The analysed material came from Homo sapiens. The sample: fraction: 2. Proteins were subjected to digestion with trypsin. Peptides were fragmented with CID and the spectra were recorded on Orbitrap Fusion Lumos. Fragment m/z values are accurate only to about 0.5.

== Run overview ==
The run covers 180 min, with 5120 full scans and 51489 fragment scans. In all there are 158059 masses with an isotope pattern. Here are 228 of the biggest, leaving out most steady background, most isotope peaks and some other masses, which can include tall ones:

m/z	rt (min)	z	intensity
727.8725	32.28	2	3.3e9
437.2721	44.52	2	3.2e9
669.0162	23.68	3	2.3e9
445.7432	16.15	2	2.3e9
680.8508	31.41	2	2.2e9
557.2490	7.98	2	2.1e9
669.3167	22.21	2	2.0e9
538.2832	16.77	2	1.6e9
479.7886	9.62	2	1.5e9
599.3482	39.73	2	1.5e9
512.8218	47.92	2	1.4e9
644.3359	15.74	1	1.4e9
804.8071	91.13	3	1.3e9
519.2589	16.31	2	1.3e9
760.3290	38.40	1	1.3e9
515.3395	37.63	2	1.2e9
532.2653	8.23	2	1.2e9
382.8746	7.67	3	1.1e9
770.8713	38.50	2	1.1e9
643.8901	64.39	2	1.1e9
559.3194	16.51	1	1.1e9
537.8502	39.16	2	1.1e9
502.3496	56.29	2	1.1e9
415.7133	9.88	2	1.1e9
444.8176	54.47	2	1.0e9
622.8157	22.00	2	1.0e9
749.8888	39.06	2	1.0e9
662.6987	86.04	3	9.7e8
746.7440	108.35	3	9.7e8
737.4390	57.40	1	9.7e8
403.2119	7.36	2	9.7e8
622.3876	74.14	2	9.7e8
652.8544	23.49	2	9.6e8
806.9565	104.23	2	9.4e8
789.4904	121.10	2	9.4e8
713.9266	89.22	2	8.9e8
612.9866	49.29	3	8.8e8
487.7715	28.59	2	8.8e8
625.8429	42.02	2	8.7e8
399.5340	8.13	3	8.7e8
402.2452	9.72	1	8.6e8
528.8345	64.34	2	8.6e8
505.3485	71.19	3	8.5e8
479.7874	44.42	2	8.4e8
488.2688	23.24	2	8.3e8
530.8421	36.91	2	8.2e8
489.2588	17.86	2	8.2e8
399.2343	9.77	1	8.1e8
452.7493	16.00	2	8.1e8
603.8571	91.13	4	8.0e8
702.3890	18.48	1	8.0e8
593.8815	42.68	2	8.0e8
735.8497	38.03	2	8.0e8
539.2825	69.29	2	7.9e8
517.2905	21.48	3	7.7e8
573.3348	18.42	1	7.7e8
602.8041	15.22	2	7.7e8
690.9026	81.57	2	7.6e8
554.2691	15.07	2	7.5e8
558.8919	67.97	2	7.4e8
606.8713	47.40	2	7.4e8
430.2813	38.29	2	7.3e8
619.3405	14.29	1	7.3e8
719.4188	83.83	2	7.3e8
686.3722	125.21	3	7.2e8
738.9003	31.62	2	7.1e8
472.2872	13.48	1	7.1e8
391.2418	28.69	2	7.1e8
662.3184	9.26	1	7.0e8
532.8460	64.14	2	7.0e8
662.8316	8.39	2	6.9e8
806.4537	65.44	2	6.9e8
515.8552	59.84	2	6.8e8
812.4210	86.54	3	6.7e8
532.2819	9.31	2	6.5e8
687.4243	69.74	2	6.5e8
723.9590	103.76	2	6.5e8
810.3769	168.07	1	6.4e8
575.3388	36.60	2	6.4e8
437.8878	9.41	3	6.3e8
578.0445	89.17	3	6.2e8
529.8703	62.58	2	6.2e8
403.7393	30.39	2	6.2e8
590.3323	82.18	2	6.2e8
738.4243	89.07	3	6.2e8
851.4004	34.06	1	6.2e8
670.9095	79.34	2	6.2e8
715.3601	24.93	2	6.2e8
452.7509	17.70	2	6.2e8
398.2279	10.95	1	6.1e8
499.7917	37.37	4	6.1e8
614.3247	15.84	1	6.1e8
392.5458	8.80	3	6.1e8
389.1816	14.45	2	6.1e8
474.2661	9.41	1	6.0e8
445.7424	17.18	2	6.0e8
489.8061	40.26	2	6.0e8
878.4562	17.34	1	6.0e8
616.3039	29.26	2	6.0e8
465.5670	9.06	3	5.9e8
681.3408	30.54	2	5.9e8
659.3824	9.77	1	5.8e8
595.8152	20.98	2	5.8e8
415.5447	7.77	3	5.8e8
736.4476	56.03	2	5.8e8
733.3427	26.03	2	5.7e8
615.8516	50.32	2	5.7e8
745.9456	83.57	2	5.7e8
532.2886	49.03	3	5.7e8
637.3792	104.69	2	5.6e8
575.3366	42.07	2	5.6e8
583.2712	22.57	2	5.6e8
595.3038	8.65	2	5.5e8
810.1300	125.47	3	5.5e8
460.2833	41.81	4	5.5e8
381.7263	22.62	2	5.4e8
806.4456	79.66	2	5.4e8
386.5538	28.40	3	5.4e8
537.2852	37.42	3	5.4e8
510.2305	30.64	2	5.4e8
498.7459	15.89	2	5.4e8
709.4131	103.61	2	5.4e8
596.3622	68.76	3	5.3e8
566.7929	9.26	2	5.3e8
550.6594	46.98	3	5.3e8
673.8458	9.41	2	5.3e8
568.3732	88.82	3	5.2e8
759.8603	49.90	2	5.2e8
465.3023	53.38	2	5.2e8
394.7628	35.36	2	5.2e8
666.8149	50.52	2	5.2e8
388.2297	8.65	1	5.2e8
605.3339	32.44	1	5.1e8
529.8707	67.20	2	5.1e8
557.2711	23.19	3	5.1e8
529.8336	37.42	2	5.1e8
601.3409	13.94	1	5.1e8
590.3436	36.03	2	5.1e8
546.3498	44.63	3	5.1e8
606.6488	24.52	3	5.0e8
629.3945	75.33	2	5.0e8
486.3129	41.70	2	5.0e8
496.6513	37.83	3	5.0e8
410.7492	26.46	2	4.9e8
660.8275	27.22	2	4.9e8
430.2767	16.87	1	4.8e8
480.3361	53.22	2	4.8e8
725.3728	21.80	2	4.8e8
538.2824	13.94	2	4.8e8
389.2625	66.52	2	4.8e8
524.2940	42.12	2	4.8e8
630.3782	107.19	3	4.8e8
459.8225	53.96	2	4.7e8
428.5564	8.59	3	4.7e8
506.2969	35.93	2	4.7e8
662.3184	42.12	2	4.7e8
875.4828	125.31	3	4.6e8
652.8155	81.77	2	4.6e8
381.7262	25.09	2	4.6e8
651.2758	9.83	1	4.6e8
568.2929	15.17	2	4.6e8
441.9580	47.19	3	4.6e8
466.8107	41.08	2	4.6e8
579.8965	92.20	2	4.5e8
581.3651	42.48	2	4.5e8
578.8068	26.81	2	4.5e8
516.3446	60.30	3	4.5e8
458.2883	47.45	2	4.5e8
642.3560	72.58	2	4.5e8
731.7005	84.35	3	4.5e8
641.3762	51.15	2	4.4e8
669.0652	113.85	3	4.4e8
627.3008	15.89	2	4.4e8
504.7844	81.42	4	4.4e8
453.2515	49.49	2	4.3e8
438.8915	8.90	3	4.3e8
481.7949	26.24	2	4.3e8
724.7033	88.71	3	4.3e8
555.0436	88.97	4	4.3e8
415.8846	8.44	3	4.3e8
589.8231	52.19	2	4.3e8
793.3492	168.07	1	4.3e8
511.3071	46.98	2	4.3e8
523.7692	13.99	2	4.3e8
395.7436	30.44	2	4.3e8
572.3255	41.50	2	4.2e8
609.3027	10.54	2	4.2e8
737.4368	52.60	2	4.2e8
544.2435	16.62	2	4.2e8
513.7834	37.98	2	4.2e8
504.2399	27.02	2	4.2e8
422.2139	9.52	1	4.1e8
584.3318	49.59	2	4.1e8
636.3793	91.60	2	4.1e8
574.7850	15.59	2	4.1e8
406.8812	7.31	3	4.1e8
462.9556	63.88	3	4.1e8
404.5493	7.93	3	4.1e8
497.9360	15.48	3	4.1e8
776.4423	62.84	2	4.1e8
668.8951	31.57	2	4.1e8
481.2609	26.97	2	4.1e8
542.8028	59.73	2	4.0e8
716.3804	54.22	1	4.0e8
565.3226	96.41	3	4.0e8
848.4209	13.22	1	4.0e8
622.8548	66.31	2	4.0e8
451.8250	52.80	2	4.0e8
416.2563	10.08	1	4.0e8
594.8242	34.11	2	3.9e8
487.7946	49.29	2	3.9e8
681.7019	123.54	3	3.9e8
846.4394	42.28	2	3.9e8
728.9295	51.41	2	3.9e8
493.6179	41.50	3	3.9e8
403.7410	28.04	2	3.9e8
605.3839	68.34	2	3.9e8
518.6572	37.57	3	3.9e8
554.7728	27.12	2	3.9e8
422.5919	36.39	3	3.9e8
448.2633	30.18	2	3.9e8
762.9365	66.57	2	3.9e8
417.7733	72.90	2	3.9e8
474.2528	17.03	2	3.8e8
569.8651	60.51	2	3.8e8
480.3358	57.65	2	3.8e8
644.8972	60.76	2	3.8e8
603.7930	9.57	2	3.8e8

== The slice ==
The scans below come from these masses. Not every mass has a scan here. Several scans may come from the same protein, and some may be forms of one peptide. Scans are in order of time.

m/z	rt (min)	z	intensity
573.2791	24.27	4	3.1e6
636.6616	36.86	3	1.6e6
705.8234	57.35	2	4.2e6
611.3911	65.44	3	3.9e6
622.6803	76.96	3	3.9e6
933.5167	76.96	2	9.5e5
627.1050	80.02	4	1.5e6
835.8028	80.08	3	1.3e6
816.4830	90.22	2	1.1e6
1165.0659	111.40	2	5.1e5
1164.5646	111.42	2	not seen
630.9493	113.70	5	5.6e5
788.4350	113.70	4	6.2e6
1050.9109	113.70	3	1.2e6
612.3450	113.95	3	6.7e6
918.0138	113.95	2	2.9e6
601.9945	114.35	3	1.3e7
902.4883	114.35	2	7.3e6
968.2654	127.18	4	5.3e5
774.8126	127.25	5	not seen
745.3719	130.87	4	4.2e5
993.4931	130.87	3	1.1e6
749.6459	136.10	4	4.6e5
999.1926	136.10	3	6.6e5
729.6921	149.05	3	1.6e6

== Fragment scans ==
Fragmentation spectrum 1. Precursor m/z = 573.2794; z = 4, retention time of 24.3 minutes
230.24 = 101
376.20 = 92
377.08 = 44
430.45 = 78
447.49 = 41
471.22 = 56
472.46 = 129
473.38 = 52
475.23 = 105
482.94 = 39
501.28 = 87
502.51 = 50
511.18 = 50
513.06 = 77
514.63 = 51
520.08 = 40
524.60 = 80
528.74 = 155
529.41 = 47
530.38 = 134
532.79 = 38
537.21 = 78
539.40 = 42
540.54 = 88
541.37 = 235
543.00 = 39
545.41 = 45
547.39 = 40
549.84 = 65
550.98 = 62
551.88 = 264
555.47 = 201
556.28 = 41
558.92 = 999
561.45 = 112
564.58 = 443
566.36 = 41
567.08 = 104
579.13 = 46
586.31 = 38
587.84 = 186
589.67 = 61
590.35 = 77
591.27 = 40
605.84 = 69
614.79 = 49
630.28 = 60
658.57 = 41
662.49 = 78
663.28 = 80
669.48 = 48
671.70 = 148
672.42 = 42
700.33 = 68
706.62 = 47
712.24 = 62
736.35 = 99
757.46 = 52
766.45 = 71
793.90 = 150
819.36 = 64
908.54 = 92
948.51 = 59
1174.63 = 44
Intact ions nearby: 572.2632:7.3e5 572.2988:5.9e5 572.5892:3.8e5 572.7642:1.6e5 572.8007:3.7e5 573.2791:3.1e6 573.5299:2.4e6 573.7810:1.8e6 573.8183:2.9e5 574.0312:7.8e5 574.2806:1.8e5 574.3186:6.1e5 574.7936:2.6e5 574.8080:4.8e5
Interpreted peaks:
475.23  y_3
590.35  y_4
819.36  y_6
948.51  y_7
539.40  y_8^2
1174.63  y_9
587.84  y_9^2
766.45  y_10^2
501.28  b_3
630.28  b_4
558.92  b_6^2
671.70  b_8^2
736.35  b_9^2
793.90  b_10^2
908.54  b_12^2
530.38  y_8-18^2
591.27  y_4+i
Top hit: [+229.1629]-EAAEEK[+229.1629]PEEDNDYHR
P(correct): 99%
Not ruled out: none in contention
From: Polycomb group RING finger protein 3 (PCGF3, Q3KNV8)

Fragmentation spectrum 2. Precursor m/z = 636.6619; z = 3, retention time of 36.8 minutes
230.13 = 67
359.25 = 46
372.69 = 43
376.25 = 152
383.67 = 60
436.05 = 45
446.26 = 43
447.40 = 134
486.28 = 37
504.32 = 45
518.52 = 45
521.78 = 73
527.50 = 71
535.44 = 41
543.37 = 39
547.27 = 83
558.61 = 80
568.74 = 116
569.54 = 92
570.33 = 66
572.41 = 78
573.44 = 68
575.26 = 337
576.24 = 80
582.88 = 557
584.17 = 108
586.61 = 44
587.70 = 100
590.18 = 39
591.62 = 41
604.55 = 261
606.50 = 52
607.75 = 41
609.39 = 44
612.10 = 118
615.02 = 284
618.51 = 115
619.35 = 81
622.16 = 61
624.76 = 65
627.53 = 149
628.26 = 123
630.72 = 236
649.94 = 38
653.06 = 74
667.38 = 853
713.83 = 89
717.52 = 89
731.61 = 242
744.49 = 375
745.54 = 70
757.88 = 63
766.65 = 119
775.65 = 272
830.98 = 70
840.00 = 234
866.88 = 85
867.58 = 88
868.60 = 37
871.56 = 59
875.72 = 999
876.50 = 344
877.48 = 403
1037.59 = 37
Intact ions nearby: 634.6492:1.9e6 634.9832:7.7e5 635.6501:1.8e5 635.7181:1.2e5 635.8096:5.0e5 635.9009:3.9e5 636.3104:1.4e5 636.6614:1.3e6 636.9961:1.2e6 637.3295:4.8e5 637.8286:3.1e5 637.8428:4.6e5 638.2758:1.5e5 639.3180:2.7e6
Interpreted peaks:
376.25  y_1
447.40  y_2
744.49  y_5
1037.59  y_8
667.38  y_11^2
775.65  y_13^2
446.26  b_2
575.26  b_3
871.56  b_6
582.88  b_9^2
731.61  b_12^2
877.48  y_6-18
547.27  a_3
630.72  precursor-18^3
745.54  y_5+i
Top hit: [+229.1629]-ESEPQAAAEPAEAK[+229.1629] with a sodium ion in place of a proton (+21.982 Da); the site is not settled
P(correct): 90%
Not ruled out: none in contention
From: Brain acid soluble protein 1 (BASP1, P80723)

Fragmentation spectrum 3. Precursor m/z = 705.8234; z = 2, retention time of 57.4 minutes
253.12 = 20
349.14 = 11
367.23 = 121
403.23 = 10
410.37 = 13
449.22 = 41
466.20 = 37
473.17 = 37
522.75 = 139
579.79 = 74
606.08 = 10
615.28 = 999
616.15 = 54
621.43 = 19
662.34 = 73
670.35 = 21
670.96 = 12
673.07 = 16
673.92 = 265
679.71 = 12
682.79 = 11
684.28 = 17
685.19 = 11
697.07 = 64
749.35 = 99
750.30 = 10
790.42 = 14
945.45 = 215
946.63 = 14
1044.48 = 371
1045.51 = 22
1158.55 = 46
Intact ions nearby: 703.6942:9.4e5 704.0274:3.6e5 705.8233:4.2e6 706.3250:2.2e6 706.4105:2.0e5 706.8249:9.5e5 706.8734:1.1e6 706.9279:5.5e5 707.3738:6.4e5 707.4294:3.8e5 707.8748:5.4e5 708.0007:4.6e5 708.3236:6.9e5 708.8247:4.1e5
Interpreted peaks:
253.12  y_2
367.23  y_3
466.20  y_4
662.34  y_6
749.35  b_4
945.45  b_6
1044.48  b_7
1158.55  b_8
349.14  y_3-18
449.22  y_4-17
697.07  precursor-18^2
750.30  b_4+i
946.63  b_6+i
1045.51  b_7+i
Top hit: [+229.1629]-DDEC[+57.0215]PVVNAY
P(correct): 90%
Not ruled out: none in contention
From: Condensin complex subunit 3 (NCAPG, Q9BPX3)

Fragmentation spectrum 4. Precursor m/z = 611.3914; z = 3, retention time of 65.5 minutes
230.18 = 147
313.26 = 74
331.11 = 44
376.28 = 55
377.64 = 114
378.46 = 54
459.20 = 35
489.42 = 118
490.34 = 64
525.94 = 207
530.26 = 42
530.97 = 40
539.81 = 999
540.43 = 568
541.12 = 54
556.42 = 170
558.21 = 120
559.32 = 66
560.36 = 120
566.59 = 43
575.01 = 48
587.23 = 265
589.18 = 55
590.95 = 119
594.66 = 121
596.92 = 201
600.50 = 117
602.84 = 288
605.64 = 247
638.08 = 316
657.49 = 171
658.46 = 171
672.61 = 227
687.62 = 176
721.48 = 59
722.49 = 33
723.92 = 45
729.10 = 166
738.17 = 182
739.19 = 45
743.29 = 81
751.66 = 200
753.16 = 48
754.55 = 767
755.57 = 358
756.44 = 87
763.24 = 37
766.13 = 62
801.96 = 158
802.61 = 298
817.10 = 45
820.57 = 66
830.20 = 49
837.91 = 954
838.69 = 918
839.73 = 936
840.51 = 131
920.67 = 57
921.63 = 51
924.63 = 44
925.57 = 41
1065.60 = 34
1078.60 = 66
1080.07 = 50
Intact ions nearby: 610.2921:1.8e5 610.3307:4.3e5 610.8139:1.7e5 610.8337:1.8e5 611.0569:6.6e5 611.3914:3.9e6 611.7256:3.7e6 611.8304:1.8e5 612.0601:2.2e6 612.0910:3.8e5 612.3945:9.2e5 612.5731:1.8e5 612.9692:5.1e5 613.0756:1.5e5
Interpreted peaks:
376.28  y_1
489.42  y_2
560.36  y_3
657.49  y_4
754.55  y_5
377.64  y_5^2
556.42  y_6^2
638.08  y_7^2
687.62  y_8^2
751.66  y_9^2
331.11  b_1
459.20  b_2
230.18  b_2^2
558.21  b_3
721.48  b_4
1078.60  b_5
539.81  b_5^2
672.61  b_8^2
729.10  b_9^2
530.26  a_3
605.64  precursor-18^3
722.49  b_4+i
755.57  y_5+i
Top hit: [+229.1629]-TQVYK[+229.1629]PPALK[+229.1629]
P(correct): 99%
Not ruled out: none in contention
From: Zinc finger C2HC domain-containing protein 1A (ZC2HC1A, Q96GY0)

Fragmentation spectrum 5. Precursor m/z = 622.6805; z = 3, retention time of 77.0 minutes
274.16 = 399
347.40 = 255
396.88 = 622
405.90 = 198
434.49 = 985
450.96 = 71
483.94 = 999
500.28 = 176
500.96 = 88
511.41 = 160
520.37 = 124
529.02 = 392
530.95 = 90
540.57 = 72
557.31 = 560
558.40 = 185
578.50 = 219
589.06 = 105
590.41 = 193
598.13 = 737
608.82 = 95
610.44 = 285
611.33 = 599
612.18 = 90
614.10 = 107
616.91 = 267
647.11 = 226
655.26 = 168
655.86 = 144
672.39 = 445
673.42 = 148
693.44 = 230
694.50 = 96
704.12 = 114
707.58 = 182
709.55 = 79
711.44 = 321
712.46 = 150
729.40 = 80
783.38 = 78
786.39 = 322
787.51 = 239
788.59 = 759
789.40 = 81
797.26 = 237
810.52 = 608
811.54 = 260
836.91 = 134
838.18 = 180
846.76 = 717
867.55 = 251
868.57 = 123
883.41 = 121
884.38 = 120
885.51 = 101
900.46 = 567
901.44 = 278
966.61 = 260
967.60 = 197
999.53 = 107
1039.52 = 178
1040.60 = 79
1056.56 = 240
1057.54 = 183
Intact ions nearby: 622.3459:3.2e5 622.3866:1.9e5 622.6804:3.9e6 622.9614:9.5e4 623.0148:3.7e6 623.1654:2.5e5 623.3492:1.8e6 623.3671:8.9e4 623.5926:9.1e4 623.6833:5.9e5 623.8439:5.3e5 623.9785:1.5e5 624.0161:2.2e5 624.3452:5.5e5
Interpreted peaks:
274.16  y_2
557.31  y_5
672.39  y_6
786.39  y_7
900.46  y_8
450.96  y_8^2
999.53  y_9
500.28  y_9^2
1056.56  y_10
529.02  y_10^2
578.50  y_11^2
783.38  y_15^2
511.41  b_3
610.44  b_4
711.44  b_5
810.52  b_6
867.55  b_7
966.61  b_8
483.94  b_8^2
598.13  b_10^2
655.86  b_11^2
704.12  b_12^2
797.26  b_14^2
846.76  b_15^2
883.41  y_8-17
1039.52  y_10-17
693.44  b_5-18
589.06  b_10-18^2
616.91  precursor-18^3
558.40  y_5+i
673.42  y_6+i
694.50  b_5-18+i
712.46  b_5+i
811.54  b_6+i
868.57  b_7+i
901.44  y_8+i
967.60  b_8+i
1040.60  y_10-17+i
1057.54  y_10+i
Top hit: [+229.1629]-APIVTVGVNNDPADVR
P(correct): 99%
Not ruled out: none in contention
From: Condensin complex subunit 3 (NCAPG, Q9BPX3)

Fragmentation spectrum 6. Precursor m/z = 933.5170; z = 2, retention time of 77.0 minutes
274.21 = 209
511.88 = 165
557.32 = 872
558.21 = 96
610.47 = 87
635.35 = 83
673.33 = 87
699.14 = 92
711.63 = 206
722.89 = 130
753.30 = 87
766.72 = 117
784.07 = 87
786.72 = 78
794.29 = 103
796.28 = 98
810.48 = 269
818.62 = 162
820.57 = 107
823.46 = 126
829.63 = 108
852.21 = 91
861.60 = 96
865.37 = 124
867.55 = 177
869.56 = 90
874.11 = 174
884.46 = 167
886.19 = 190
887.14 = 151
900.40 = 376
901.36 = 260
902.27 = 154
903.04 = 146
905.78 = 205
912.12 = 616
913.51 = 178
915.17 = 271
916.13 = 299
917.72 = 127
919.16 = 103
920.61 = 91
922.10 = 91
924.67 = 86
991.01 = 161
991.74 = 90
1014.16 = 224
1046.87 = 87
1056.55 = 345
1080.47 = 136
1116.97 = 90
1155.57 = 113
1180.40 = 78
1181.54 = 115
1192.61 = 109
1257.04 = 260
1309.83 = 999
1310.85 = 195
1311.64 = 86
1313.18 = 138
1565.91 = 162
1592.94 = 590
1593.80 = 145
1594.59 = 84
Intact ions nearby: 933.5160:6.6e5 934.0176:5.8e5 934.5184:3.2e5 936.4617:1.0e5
Same neutral mass as scan 5, at another charge and at about the same time. The peaks in common include scan 5's b_5, b_6, b_7, y_2, y_5, y_7, y_8 and y_10.
Interpreted peaks:
274.21  y_2
557.32  y_5
786.72  y_7
900.40  y_8
1056.55  y_10
1155.57  y_11
1565.91  y_15
610.47  b_4
711.63  b_5
810.48  b_6
867.55  b_7
1309.83  b_11
1592.94  b_14
924.67  precursor-18^2
558.21  y_5+i
901.36  y_8+i
1310.85  b_11+i
1593.80  b_14+i
Top hit: [+229.1629]-APIVTVGVNNDPADVR
P(correct): 99%
Not ruled out: none in contention
From: Condensin complex subunit 3 (NCAPG, Q9BPX3)

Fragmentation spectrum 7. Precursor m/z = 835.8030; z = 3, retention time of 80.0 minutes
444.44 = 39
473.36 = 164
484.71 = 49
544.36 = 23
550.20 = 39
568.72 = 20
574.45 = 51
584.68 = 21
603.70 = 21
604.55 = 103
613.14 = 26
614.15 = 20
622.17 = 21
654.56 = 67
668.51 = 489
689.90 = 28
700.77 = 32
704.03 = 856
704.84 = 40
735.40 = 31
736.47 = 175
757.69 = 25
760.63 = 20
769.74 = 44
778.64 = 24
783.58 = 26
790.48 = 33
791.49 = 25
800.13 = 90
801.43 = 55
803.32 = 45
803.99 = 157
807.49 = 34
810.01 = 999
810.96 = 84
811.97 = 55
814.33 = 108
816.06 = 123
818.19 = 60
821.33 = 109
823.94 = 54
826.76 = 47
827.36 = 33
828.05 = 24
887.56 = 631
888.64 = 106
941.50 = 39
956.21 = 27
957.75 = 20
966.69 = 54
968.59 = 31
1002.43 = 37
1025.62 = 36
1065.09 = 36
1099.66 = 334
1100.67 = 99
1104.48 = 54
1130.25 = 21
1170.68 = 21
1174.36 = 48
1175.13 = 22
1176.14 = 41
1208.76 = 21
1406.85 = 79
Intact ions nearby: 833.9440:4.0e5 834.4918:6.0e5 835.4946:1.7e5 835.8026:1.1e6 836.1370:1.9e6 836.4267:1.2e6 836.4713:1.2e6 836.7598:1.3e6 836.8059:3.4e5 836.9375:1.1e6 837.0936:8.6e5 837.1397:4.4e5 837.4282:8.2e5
Interpreted peaks:
473.36  y_2
574.45  y_3
790.48  y_5
887.56  y_6
1099.66  y_8
1170.68  y_9
1065.09  y_16^2
968.59  b_4
604.55  b_7^2
668.51  b_8^2
1406.85  b_9
704.03  b_9^2
810.01  b_11^2
966.69  b_14^2
888.64  y_6+i
1100.67  y_8+i
Top hit: [+229.1629]-FSK[+229.1629]FPAAQAPDPSETPK[+229.1629]
P(correct): 99%
Not ruled out: none in contention
From: Actin-binding LIM protein 1 (ABLIM1, O14639)

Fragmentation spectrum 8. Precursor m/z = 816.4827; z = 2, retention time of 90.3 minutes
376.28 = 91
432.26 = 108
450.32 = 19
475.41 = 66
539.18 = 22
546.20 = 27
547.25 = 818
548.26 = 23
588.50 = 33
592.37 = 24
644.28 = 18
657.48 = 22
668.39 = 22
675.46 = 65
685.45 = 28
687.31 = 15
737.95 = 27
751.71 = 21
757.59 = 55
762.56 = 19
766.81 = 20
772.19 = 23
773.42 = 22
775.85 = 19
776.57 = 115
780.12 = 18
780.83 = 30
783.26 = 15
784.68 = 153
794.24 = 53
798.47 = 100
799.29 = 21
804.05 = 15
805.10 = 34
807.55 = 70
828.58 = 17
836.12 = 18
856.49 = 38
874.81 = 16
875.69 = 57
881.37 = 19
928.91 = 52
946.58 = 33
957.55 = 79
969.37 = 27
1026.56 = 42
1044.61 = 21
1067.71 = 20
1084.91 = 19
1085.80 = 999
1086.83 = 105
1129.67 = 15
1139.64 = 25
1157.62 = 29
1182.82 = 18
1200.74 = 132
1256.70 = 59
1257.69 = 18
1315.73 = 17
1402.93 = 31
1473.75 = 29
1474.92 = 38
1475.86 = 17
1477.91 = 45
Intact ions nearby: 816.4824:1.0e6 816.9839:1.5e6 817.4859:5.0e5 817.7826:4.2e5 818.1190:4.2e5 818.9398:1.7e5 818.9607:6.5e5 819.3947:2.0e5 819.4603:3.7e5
Interpreted peaks:
376.28  y_1
475.41  y_2
588.50  y_3
675.46  y_4
776.57  y_5
875.69  y_6
1085.80  y_8
1200.74  y_9
432.26  b_2
547.25  b_3
856.49  b_6
957.55  b_7
1044.61  b_8
1157.62  b_9
1256.70  b_10
657.48  y_4-18
1067.71  y_8-18
1026.56  b_8-18
1139.64  b_9-18
807.55  precursor-18^2
548.26  b_3+i
1086.83  y_8+i
1257.69  b_10+i
Top hit: [+229.1629]-SDDPIVTSLVK[+229.1629]
P(correct): 99%
Not ruled out: none in contention
From: Probable ATP-dependent RNA helicase DDX60 (DDX60, Q8IY21)

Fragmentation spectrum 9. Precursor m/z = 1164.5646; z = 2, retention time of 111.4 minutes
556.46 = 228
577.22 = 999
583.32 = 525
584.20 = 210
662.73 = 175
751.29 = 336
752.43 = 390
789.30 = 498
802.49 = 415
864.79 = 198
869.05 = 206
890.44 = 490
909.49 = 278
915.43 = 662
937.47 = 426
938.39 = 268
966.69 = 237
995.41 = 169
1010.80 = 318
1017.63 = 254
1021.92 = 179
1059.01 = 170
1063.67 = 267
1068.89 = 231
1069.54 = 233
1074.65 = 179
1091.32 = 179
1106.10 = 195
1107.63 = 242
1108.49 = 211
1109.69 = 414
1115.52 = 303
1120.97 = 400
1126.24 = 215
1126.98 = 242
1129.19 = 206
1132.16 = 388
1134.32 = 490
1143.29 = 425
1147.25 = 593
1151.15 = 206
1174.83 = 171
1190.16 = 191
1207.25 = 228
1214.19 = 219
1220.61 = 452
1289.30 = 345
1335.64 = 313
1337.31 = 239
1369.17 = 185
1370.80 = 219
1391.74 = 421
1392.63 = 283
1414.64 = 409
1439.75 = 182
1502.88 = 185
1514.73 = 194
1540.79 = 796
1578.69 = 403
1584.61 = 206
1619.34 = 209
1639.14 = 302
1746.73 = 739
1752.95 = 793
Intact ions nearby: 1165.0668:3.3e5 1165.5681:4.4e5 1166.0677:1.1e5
Interpreted peaks:
577.22  y_4
789.30  y_6
890.44  y_7
1108.49  y_9
1391.74  y_12
1021.92  y_19^2
583.32  b_5
751.29  b_7
937.47  b_8
1220.61  b_11
909.49  a_8
584.20  b_5+i
938.39  b_8+i
1392.63  y_12+i
Top hit: [+229.1629]-GAGPAPAWGPEAFTPDWESR
P(correct): 90%
Not ruled out: none in contention
From: Proteasome subunit beta type-6 (PSMB6, P28072)

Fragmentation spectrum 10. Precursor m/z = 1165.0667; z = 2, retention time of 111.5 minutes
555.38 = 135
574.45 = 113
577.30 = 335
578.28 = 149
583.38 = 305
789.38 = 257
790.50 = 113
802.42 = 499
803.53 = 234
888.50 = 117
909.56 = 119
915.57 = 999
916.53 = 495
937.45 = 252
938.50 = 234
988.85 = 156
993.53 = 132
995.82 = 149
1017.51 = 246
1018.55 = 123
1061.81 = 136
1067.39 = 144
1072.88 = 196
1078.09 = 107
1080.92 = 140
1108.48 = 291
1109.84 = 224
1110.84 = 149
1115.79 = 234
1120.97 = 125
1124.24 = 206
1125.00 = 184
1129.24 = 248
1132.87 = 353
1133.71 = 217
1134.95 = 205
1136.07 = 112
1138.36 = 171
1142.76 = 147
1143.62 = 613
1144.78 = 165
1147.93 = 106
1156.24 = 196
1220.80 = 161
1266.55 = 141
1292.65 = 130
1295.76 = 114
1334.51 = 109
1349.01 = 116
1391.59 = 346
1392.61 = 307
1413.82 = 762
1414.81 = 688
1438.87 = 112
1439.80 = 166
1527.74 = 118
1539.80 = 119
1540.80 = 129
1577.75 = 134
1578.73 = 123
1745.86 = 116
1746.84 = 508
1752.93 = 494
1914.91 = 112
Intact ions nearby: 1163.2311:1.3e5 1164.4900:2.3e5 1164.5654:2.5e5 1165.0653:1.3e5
Interpreted peaks:
577.30  y_4
789.38  y_6
1108.48  y_9
1334.51  y_11
1391.59  y_12
1577.75  y_13
1745.86  y_15
583.38  b_5
937.45  b_8
1438.87  b_13
1539.80  b_14
555.38  a_5
578.28  y_4+i
790.50  y_6+i
1392.61  y_12+i
1540.80  b_14+i
1578.73  y_13+i
Top hit: [+229.1629]-GAGPAPAWGPEAFTPDWESR selected as M+1
P(correct): 90%
Not ruled out: none in contention
From: Proteasome subunit beta type-6 (PSMB6, P28072)

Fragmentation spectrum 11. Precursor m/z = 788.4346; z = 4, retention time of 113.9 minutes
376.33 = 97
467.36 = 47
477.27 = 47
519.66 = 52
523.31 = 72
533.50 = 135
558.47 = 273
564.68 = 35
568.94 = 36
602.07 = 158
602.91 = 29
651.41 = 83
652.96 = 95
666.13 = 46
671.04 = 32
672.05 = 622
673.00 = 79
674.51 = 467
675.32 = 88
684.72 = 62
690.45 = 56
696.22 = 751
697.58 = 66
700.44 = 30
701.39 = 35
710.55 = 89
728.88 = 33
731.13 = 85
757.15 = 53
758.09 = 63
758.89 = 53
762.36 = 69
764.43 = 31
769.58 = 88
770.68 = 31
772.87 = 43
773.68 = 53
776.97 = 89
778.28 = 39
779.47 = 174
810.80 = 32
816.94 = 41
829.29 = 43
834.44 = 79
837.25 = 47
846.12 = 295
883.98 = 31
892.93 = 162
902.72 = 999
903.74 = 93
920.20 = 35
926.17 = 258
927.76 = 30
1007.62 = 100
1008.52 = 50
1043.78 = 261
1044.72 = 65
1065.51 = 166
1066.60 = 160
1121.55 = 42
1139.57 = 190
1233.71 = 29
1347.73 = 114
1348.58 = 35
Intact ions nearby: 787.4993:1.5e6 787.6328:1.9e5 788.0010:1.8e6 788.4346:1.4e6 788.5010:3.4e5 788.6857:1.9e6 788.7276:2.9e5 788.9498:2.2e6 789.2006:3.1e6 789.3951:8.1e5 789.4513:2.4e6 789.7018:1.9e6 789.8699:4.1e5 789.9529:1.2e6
Interpreted peaks:
376.33  y_1
523.31  y_2
651.41  y_3
1065.51  y_7
533.50  y_7^2
568.94  y_8^2
1347.73  y_10
674.51  y_10^2
731.13  y_11^2
652.96  b_8^2
846.12  b_12^2
902.72  b_13^2
1043.78  b_16^2
1233.71  y_9-17
697.58  b_2-18
1348.58  y_10+i
Top hit: [+229.1629]-K[+229.1629]QPAGNYSLSSVLPNAPDMAQFK[+229.1629]
P(correct): 90%
Not ruled out: none in contention
From: ADP-ribosylation factor GTPase-activating protein 3 (ARFGAP3, Q9NP61)

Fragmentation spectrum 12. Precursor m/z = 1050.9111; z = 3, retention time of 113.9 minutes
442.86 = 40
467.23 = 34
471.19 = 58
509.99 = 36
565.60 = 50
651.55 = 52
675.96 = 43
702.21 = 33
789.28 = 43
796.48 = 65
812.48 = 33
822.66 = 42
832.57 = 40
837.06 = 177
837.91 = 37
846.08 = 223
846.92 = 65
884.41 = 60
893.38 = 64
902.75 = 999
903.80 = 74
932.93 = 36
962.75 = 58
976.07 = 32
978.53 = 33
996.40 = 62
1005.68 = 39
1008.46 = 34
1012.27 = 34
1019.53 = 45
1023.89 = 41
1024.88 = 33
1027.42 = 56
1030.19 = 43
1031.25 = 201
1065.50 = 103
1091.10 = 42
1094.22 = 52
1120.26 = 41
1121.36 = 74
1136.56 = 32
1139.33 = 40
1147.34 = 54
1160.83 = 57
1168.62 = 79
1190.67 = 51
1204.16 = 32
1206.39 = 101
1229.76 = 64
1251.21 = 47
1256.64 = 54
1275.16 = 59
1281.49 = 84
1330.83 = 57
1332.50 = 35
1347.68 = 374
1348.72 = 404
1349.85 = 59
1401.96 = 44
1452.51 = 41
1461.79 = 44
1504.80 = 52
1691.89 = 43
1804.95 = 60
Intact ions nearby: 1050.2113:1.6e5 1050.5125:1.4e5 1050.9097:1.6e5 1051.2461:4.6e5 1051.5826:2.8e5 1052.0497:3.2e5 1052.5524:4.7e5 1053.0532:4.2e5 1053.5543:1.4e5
Same neutral mass as scan 11, in a different charge state and at about the same time. Shared peaks include scan 11's b_12^2, b_13^2, y_3, y_7 and y_10.
Interpreted peaks:
651.55  y_3
1065.50  y_7
1136.56  y_8
1347.68  y_10
812.48  b_3
1504.80  b_10
796.48  b_11^2
846.08  b_12^2
902.75  b_13^2
837.06  b_12-18^2
1206.39  b_19-18^2
Top hit: [+229.1629]-K[+229.1629]QPAGNYSLSSVLPNAPDMAQFK[+229.1629]
P(correct): 90%
Not ruled out: none in contention
From: ADP-ribosylation factor GTPase-activating protein 3 (ARFGAP3, Q9NP61)

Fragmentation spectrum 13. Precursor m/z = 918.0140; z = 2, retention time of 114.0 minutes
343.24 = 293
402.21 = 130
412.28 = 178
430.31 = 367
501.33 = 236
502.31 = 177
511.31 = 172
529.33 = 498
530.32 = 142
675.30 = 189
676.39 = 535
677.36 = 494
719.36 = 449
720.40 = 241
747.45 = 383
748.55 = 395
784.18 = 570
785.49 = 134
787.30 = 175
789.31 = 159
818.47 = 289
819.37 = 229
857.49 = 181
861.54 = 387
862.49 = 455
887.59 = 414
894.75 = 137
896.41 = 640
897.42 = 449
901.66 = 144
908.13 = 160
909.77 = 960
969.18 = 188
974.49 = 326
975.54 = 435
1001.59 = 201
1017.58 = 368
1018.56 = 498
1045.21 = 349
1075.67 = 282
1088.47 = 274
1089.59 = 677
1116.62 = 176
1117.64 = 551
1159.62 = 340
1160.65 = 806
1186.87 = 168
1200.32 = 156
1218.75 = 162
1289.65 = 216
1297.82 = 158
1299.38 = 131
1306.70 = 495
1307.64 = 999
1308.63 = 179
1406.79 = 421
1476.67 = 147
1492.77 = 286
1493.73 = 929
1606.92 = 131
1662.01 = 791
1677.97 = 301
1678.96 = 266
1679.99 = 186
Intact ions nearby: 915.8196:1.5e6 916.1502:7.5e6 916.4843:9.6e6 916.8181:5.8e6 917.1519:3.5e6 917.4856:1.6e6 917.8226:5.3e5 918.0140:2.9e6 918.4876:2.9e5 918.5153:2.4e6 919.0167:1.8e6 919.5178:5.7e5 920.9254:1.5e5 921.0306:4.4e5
Interpreted peaks:
719.36  y_6
818.47  y_7
974.49  y_9
1088.47  y_10
1159.62  y_11
1306.70  y_12
1492.77  y_14
343.24  b_1
430.31  b_2
529.33  b_3
676.39  b_4
747.45  b_5
861.54  b_6
1017.58  b_8
1116.62  b_9
1289.65  y_12-17
412.28  b_2-18
511.31  b_3-18
402.21  a_2
501.33  a_3
530.32  b_3+i
720.40  y_6+i
Top hit: [+229.1629]-LSVFANGVVTSIQDR
P(correct): 99%
Not ruled out: none in contention
From: ADP-ribosylation factor GTPase-activating protein 3 (ARFGAP3, Q9NP61)

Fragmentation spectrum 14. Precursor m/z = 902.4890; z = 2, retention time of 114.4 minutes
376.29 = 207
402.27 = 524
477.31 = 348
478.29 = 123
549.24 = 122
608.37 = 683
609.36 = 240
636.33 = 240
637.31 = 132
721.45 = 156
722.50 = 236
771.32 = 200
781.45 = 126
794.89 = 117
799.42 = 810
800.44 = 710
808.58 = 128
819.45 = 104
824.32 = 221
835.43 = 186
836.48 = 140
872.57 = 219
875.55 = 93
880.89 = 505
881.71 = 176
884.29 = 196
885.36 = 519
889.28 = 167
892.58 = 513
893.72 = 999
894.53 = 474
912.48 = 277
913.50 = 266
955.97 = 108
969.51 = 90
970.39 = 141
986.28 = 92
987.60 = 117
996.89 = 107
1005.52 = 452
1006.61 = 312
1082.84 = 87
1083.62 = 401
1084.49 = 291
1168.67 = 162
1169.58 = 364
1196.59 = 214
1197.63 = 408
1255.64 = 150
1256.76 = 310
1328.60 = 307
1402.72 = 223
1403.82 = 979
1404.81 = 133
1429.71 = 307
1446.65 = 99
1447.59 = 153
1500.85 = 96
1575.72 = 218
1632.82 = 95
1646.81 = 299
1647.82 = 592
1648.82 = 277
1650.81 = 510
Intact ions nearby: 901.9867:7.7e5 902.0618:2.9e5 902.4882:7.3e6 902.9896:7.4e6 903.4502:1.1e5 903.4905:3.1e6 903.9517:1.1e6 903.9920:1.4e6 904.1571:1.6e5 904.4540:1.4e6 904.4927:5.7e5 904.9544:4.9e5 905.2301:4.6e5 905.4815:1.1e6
Interpreted peaks:
376.29  y_1
477.31  y_2
608.37  y_3
721.45  y_4
835.43  y_5
892.58  y_6
1005.52  y_7
1168.67  y_8
1255.64  y_9
1402.72  y_10
402.27  b_2
549.24  b_3
636.33  b_4
799.42  b_5
912.48  b_6
969.51  b_7
1083.62  b_8
1196.59  b_9
875.55  y_6-17
987.60  y_7-18
1500.85  y_11-17
781.45  b_5-18
771.32  a_5
893.72  precursor-18^2
478.29  y_2+i
609.36  y_3+i
637.31  b_4+i
1006.61  y_7+i
1084.49  b_8+i
Top hit: [+229.1629]-GDFSYIGNLMTK[+229.1629]
P(correct): 99%
Not ruled out: none in contention
From: Condensin complex subunit 3 (NCAPG, Q9BPX3)

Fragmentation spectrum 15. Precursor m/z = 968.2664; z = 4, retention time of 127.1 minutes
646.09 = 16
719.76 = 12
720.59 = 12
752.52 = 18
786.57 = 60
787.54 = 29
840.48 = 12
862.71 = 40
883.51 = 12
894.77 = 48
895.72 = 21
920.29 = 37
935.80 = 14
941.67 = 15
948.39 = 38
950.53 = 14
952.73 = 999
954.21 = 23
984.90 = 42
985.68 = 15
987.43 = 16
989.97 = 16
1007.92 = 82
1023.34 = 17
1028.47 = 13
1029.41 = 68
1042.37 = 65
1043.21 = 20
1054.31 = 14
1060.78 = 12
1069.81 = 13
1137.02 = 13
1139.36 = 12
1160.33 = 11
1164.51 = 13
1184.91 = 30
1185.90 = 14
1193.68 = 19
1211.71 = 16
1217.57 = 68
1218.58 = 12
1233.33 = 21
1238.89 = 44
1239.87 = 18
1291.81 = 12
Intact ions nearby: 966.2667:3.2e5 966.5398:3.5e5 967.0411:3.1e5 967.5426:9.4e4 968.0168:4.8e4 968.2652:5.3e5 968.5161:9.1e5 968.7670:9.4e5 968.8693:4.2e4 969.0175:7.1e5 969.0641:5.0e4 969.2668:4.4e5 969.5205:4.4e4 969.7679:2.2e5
Interpreted peaks:
786.57  y_5
920.29  y_12^2
984.90  y_13^2
1042.37  y_14^2
1184.91  y_17^2
894.77  b_13^2
1233.33  y_18-18^2
1007.92  b_15-17^2 or b_15-18^2
787.54  y_5+i
Top hit: [+229.1629]-YYAVNFPM[+15.9949]RDGIDDESYGQIFK[+229.1629]PIISK[+229.1629]
P(correct): 90%
Not ruled out: none in contention
From: Histone deacetylase 2 (HDAC2, Q92769)

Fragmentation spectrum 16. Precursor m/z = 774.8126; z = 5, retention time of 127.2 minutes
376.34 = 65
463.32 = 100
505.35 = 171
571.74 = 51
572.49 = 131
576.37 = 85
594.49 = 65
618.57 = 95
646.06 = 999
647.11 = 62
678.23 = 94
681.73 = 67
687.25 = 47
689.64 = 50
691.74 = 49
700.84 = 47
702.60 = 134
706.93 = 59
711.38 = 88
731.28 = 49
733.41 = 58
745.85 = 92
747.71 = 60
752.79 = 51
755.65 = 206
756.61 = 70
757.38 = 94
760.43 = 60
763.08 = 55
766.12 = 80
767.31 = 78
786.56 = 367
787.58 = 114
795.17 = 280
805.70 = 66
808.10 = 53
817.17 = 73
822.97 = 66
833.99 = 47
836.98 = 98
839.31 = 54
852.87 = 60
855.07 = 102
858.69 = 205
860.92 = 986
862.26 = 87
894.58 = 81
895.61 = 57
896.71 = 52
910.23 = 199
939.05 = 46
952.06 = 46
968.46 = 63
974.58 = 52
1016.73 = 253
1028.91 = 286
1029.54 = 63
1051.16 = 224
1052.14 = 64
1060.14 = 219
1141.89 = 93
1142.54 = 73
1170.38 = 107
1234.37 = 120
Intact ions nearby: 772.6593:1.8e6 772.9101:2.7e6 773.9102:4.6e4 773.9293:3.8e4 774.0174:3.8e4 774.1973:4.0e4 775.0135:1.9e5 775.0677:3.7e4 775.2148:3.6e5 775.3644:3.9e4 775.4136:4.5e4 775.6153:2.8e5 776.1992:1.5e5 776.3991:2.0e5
Interpreted peaks:
376.34  y_1
463.32  y_2
576.37  y_3
786.56  y_5
572.49  y_6^2
646.06  y_7^2
702.60  y_8^2
795.17  y_10^2
836.98  b_12^2
894.58  b_13^2
952.06  b_14^2
1016.73  b_15^2
1060.14  b_16^2
1141.89  b_17^2
1170.38  b_18^2
1234.37  b_19^2
1028.91  b_22^3
1051.16  b_16-18^2
787.58  y_5+i
Top hit: [+229.1629]-YYAVNFPM[+15.9949]RDGIDDESYGQIFK[+229.1629]PIISK[+229.1629]
P(correct): 99%
Not ruled out: none in contention
From: Histone deacetylase 2 (HDAC2, Q92769)

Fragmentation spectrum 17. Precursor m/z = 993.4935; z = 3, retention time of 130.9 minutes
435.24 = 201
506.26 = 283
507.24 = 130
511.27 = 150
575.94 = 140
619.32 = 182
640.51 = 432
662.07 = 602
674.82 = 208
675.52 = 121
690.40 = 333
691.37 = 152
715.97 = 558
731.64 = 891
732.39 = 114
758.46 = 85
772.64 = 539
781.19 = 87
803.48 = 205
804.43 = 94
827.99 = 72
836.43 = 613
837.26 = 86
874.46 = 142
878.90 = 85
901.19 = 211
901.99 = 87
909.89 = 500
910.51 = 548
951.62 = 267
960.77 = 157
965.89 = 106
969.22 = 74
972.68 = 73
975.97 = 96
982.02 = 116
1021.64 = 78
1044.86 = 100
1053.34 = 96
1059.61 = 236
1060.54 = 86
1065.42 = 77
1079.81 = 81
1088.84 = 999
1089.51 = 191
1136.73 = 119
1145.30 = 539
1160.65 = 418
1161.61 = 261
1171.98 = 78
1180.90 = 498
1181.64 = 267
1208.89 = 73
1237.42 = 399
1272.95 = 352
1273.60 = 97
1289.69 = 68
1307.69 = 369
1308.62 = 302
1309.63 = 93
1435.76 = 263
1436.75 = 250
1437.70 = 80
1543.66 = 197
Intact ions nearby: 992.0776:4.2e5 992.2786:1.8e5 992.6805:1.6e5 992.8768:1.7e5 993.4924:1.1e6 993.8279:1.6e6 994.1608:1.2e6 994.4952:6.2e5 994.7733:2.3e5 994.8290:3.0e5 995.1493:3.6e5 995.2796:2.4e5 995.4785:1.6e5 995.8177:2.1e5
Interpreted peaks:
435.24  y_3
506.26  y_4
619.32  y_5
690.40  y_6
803.48  y_7
874.46  y_8
1059.61  y_10
1160.65  y_11
1307.69  y_12
1435.76  y_13
1208.89  y_19^2
1021.64  b_5
511.27  b_5^2
575.94  b_6^2
640.51  b_7^2
715.97  b_8^2
1543.66  b_9
836.43  b_10^2
909.89  b_11^2
960.77  b_12^2
1053.34  b_14^2
1088.84  b_15^2
1145.30  b_16^2
1180.90  b_17^2
1237.42  b_18^2
1272.95  b_19^2
1289.69  y_12-18
901.19  b_11-18^2
951.62  b_12-18^2
772.64  b_9^2 or y_18^3
507.24  y_4+i
691.37  y_6+i
804.43  y_7+i
1060.54  y_10+i
1161.61  y_11+i
1308.62  y_12+i
1436.75  y_13+i
Top hit: [+229.1629]-EGM[+15.9949]TK[+229.1629]EEC[+47.9847]LQFTANALALAMER
P(correct): 90%
Not ruled out: none in contention
From: Proteasome subunit beta type-6 (PSMB6, P28072)

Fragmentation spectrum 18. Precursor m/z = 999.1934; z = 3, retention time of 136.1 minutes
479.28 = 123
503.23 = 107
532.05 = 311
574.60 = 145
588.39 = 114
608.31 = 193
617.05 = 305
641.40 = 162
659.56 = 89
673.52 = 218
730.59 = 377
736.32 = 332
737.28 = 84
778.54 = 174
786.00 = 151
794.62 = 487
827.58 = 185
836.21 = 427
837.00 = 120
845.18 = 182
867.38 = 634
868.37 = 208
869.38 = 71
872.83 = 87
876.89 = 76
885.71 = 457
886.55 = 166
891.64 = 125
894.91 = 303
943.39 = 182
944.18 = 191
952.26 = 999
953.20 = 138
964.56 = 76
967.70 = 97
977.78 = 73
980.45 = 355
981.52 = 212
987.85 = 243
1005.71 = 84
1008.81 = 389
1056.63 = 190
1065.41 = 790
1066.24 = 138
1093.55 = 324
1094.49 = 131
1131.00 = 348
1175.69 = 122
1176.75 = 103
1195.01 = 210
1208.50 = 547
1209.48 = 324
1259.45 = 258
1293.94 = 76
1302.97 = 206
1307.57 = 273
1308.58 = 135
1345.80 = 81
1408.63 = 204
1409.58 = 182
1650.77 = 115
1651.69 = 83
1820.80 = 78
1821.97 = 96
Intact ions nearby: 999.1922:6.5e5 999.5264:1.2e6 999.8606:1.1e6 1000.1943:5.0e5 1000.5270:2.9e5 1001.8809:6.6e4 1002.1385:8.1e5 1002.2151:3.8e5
Interpreted peaks:
479.28  y_4
608.31  y_5
736.32  y_6
867.38  y_7
980.45  y_8
1093.55  y_9
1208.50  y_10
1307.57  y_11
1408.63  y_12
1650.77  y_14
1820.80  y_16
967.70  y_17^2
641.40  b_4
778.54  b_5
891.64  b_6
1005.71  b_7
503.23  b_7^2
532.05  b_8^2
1175.69  b_9
588.39  b_9^2
617.05  b_10^2
1345.80  b_11
673.52  b_11^2
730.59  b_12^2
794.62  b_13^2
845.18  b_14^2
894.91  b_15^2
952.26  b_16^2
1008.81  b_17^2
1065.41  b_18^2
1131.00  b_19^2
1195.01  b_20^2
1259.45  b_21^2
1302.97  b_22^2
836.21  b_14-18^2
1293.94  b_22-18^2
737.28  y_6+i
868.37  y_7+i
981.52  y_8+i
1094.49  y_9+i
1176.75  b_9+i
1209.48  y_10+i
1308.58  y_11+i
1409.58  y_12+i
1651.69  y_14+i
1821.97  y_16+i
Top hit: [+229.1629]-LIGQHLNGLGLNQTVDLLMQESGC[+57.0215]R
P(correct): 99%
Not ruled out: none in contention
From: WD repeat-containing protein 26 (WDR26, Q9H7D7)

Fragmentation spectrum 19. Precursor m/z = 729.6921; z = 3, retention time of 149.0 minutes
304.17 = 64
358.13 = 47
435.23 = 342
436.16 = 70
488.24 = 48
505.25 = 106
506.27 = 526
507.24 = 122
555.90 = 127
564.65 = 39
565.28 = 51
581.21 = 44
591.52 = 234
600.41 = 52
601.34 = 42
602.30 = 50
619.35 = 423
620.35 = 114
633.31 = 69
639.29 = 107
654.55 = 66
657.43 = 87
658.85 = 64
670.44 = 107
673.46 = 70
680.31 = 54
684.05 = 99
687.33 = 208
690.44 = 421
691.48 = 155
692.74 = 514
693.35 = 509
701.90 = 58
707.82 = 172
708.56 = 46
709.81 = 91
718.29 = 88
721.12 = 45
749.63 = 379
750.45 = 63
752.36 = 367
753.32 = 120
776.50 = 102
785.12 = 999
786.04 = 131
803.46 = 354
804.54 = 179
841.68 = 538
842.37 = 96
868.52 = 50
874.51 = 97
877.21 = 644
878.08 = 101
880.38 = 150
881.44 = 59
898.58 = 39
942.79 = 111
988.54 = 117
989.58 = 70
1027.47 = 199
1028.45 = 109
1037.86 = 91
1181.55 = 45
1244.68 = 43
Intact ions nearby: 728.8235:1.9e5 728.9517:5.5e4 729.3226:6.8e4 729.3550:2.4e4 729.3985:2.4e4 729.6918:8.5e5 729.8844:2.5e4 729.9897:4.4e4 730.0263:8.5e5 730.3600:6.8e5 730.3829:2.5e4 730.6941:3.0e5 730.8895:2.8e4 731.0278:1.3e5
Compared with scan 17, the neutral mass is about 791.40 Da lighter. Recurring here: that scan's y_3, y_4, y_5, y_6, y_7 and y_8. Moved by the same mass, divided by the ion's charge: scan 17's b_9 to 752.36 (b_4 here), b_14^2 to 657.43 (b_9^2 here), b_15^2 to 692.74 (b_10^2 here), b_16^2 to 749.63 (b_11^2 here), b_17^2 to 785.12 (b_12^2 here).
Interpreted peaks:
304.17  y_2
435.23  y_3
506.27  y_4
619.35  y_5
690.44  y_6
803.46  y_7
874.51  y_8
988.54  y_9
654.55  y_12^2
718.29  y_13^2
639.29  b_3
752.36  b_4
880.38  b_5
1027.47  b_6
600.41  b_8^2
657.43  b_9^2
692.74  b_10^2
749.63  b_11^2
785.12  b_12^2
841.68  b_13^2
877.21  b_14^2
942.79  b_15^2
602.30  y_5-17
1181.55  b_8-18
591.52  b_8-18^2
684.05  b_10-18^2
436.16  y_3+i
507.24  y_4+i
620.35  y_5+i
691.48  y_6+i
753.32  b_4+i
804.54  y_7+i
881.44  b_5+i
989.58  y_9+i
1028.45  b_6+i
Top hit: [+229.1629]-EEC[+47.9847]LQFTANALALAMER
P(correct): 85%
Not ruled out: anything else, probability 15%
From: Proteasome subunit beta type-6 (PSMB6, P28072)

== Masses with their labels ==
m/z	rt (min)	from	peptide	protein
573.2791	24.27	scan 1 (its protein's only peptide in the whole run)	[+229.1629]-EAAEEK[+229.1629]PEEDNDYHR	PCGF3 (rests on one peptide)
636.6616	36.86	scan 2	[+229.1629]-ESEPQAAAEPAEAK[+229.1629] + a sodium ion in place of a proton (+21.982 Da) (site open)	BASP1
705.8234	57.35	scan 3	[+229.1629]-DDEC[+57.0215]PVVNAY	NCAPG
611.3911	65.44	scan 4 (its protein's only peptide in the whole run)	[+229.1629]-TQVYK[+229.1629]PPALK[+229.1629]	ZC2HC1A (rests on one peptide)
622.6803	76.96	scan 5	[+229.1629]-APIVTVGVNNDPADVR	NCAPG
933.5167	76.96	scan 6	[+229.1629]-APIVTVGVNNDPADVR	NCAPG
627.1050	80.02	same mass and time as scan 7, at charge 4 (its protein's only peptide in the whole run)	[+229.1629]-FSK[+229.1629]FPAAQAPDPSETPK[+229.1629]	ABLIM1 (rests on one peptide)
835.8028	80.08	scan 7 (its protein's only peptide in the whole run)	[+229.1629]-FSK[+229.1629]FPAAQAPDPSETPK[+229.1629]	ABLIM1 (rests on one peptide)
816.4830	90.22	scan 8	[+229.1629]-SDDPIVTSLVK[+229.1629]	DDX60
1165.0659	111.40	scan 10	[+229.1629]-GAGPAPAWGPEAFTPDWESR selected as M+1	PSMB6
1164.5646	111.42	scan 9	[+229.1629]-GAGPAPAWGPEAFTPDWESR	PSMB6
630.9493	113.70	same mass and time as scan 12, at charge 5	[+229.1629]-K[+229.1629]QPAGNYSLSSVLPNAPDMAQFK[+229.1629]	ARFGAP3
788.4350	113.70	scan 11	[+229.1629]-K[+229.1629]QPAGNYSLSSVLPNAPDMAQFK[+229.1629]	ARFGAP3
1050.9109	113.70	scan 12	[+229.1629]-K[+229.1629]QPAGNYSLSSVLPNAPDMAQFK[+229.1629]	ARFGAP3
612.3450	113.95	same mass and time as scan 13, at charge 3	[+229.1629]-LSVFANGVVTSIQDR	ARFGAP3
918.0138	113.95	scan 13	[+229.1629]-LSVFANGVVTSIQDR	ARFGAP3
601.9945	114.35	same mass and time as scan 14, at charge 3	[+229.1629]-GDFSYIGNLMTK[+229.1629]	NCAPG
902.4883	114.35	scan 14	[+229.1629]-GDFSYIGNLMTK[+229.1629]	NCAPG
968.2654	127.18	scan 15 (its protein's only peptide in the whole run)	[+229.1629]-YYAVNFPM[+15.9949]RDGIDDESYGQIFK[+229.1629]PIISK[+229.1629]	HDAC2 (rests on one peptide)
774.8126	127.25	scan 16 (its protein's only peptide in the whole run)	[+229.1629]-YYAVNFPM[+15.9949]RDGIDDESYGQIFK[+229.1629]PIISK[+229.1629]	HDAC2 (rests on one peptide)
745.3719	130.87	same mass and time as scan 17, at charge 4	[+229.1629]-EGM[+15.9949]TK[+229.1629]EEC[+47.9847]LQFTANALALAMER	PSMB6
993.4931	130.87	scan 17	[+229.1629]-EGM[+15.9949]TK[+229.1629]EEC[+47.9847]LQFTANALALAMER	PSMB6
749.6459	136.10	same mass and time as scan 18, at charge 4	[+229.1629]-LIGQHLNGLGLNQTVDLLMQESGC[+57.0215]R	WDR26
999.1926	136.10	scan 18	[+229.1629]-LIGQHLNGLGLNQTVDLLMQESGC[+57.0215]R	WDR26
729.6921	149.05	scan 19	[+229.1629]-EEC[+47.9847]LQFTANALALAMER	PSMB6

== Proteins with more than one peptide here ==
- Scans 3, 5, 6 and 14: 3 peptides of Condensin complex subunit 3 (NCAPG, Q9BPX3). These scans cover residues 174-183, 387-398 and 471-486 of its 1015 residues.
- Scans 9, 10, 17 and 19: 3 peptides of Proteasome subunit beta type-6 (PSMB6, P28072). These scans cover residues 10-29 and 179-200 of its 239 residues.
- Scans 11, 12 and 13: 2 peptides of ADP-ribosylation factor GTPase-activating protein 3 (ARFGAP3, Q9NP61). These scans cover residues 467-489 and 499-513 of its 516 residues.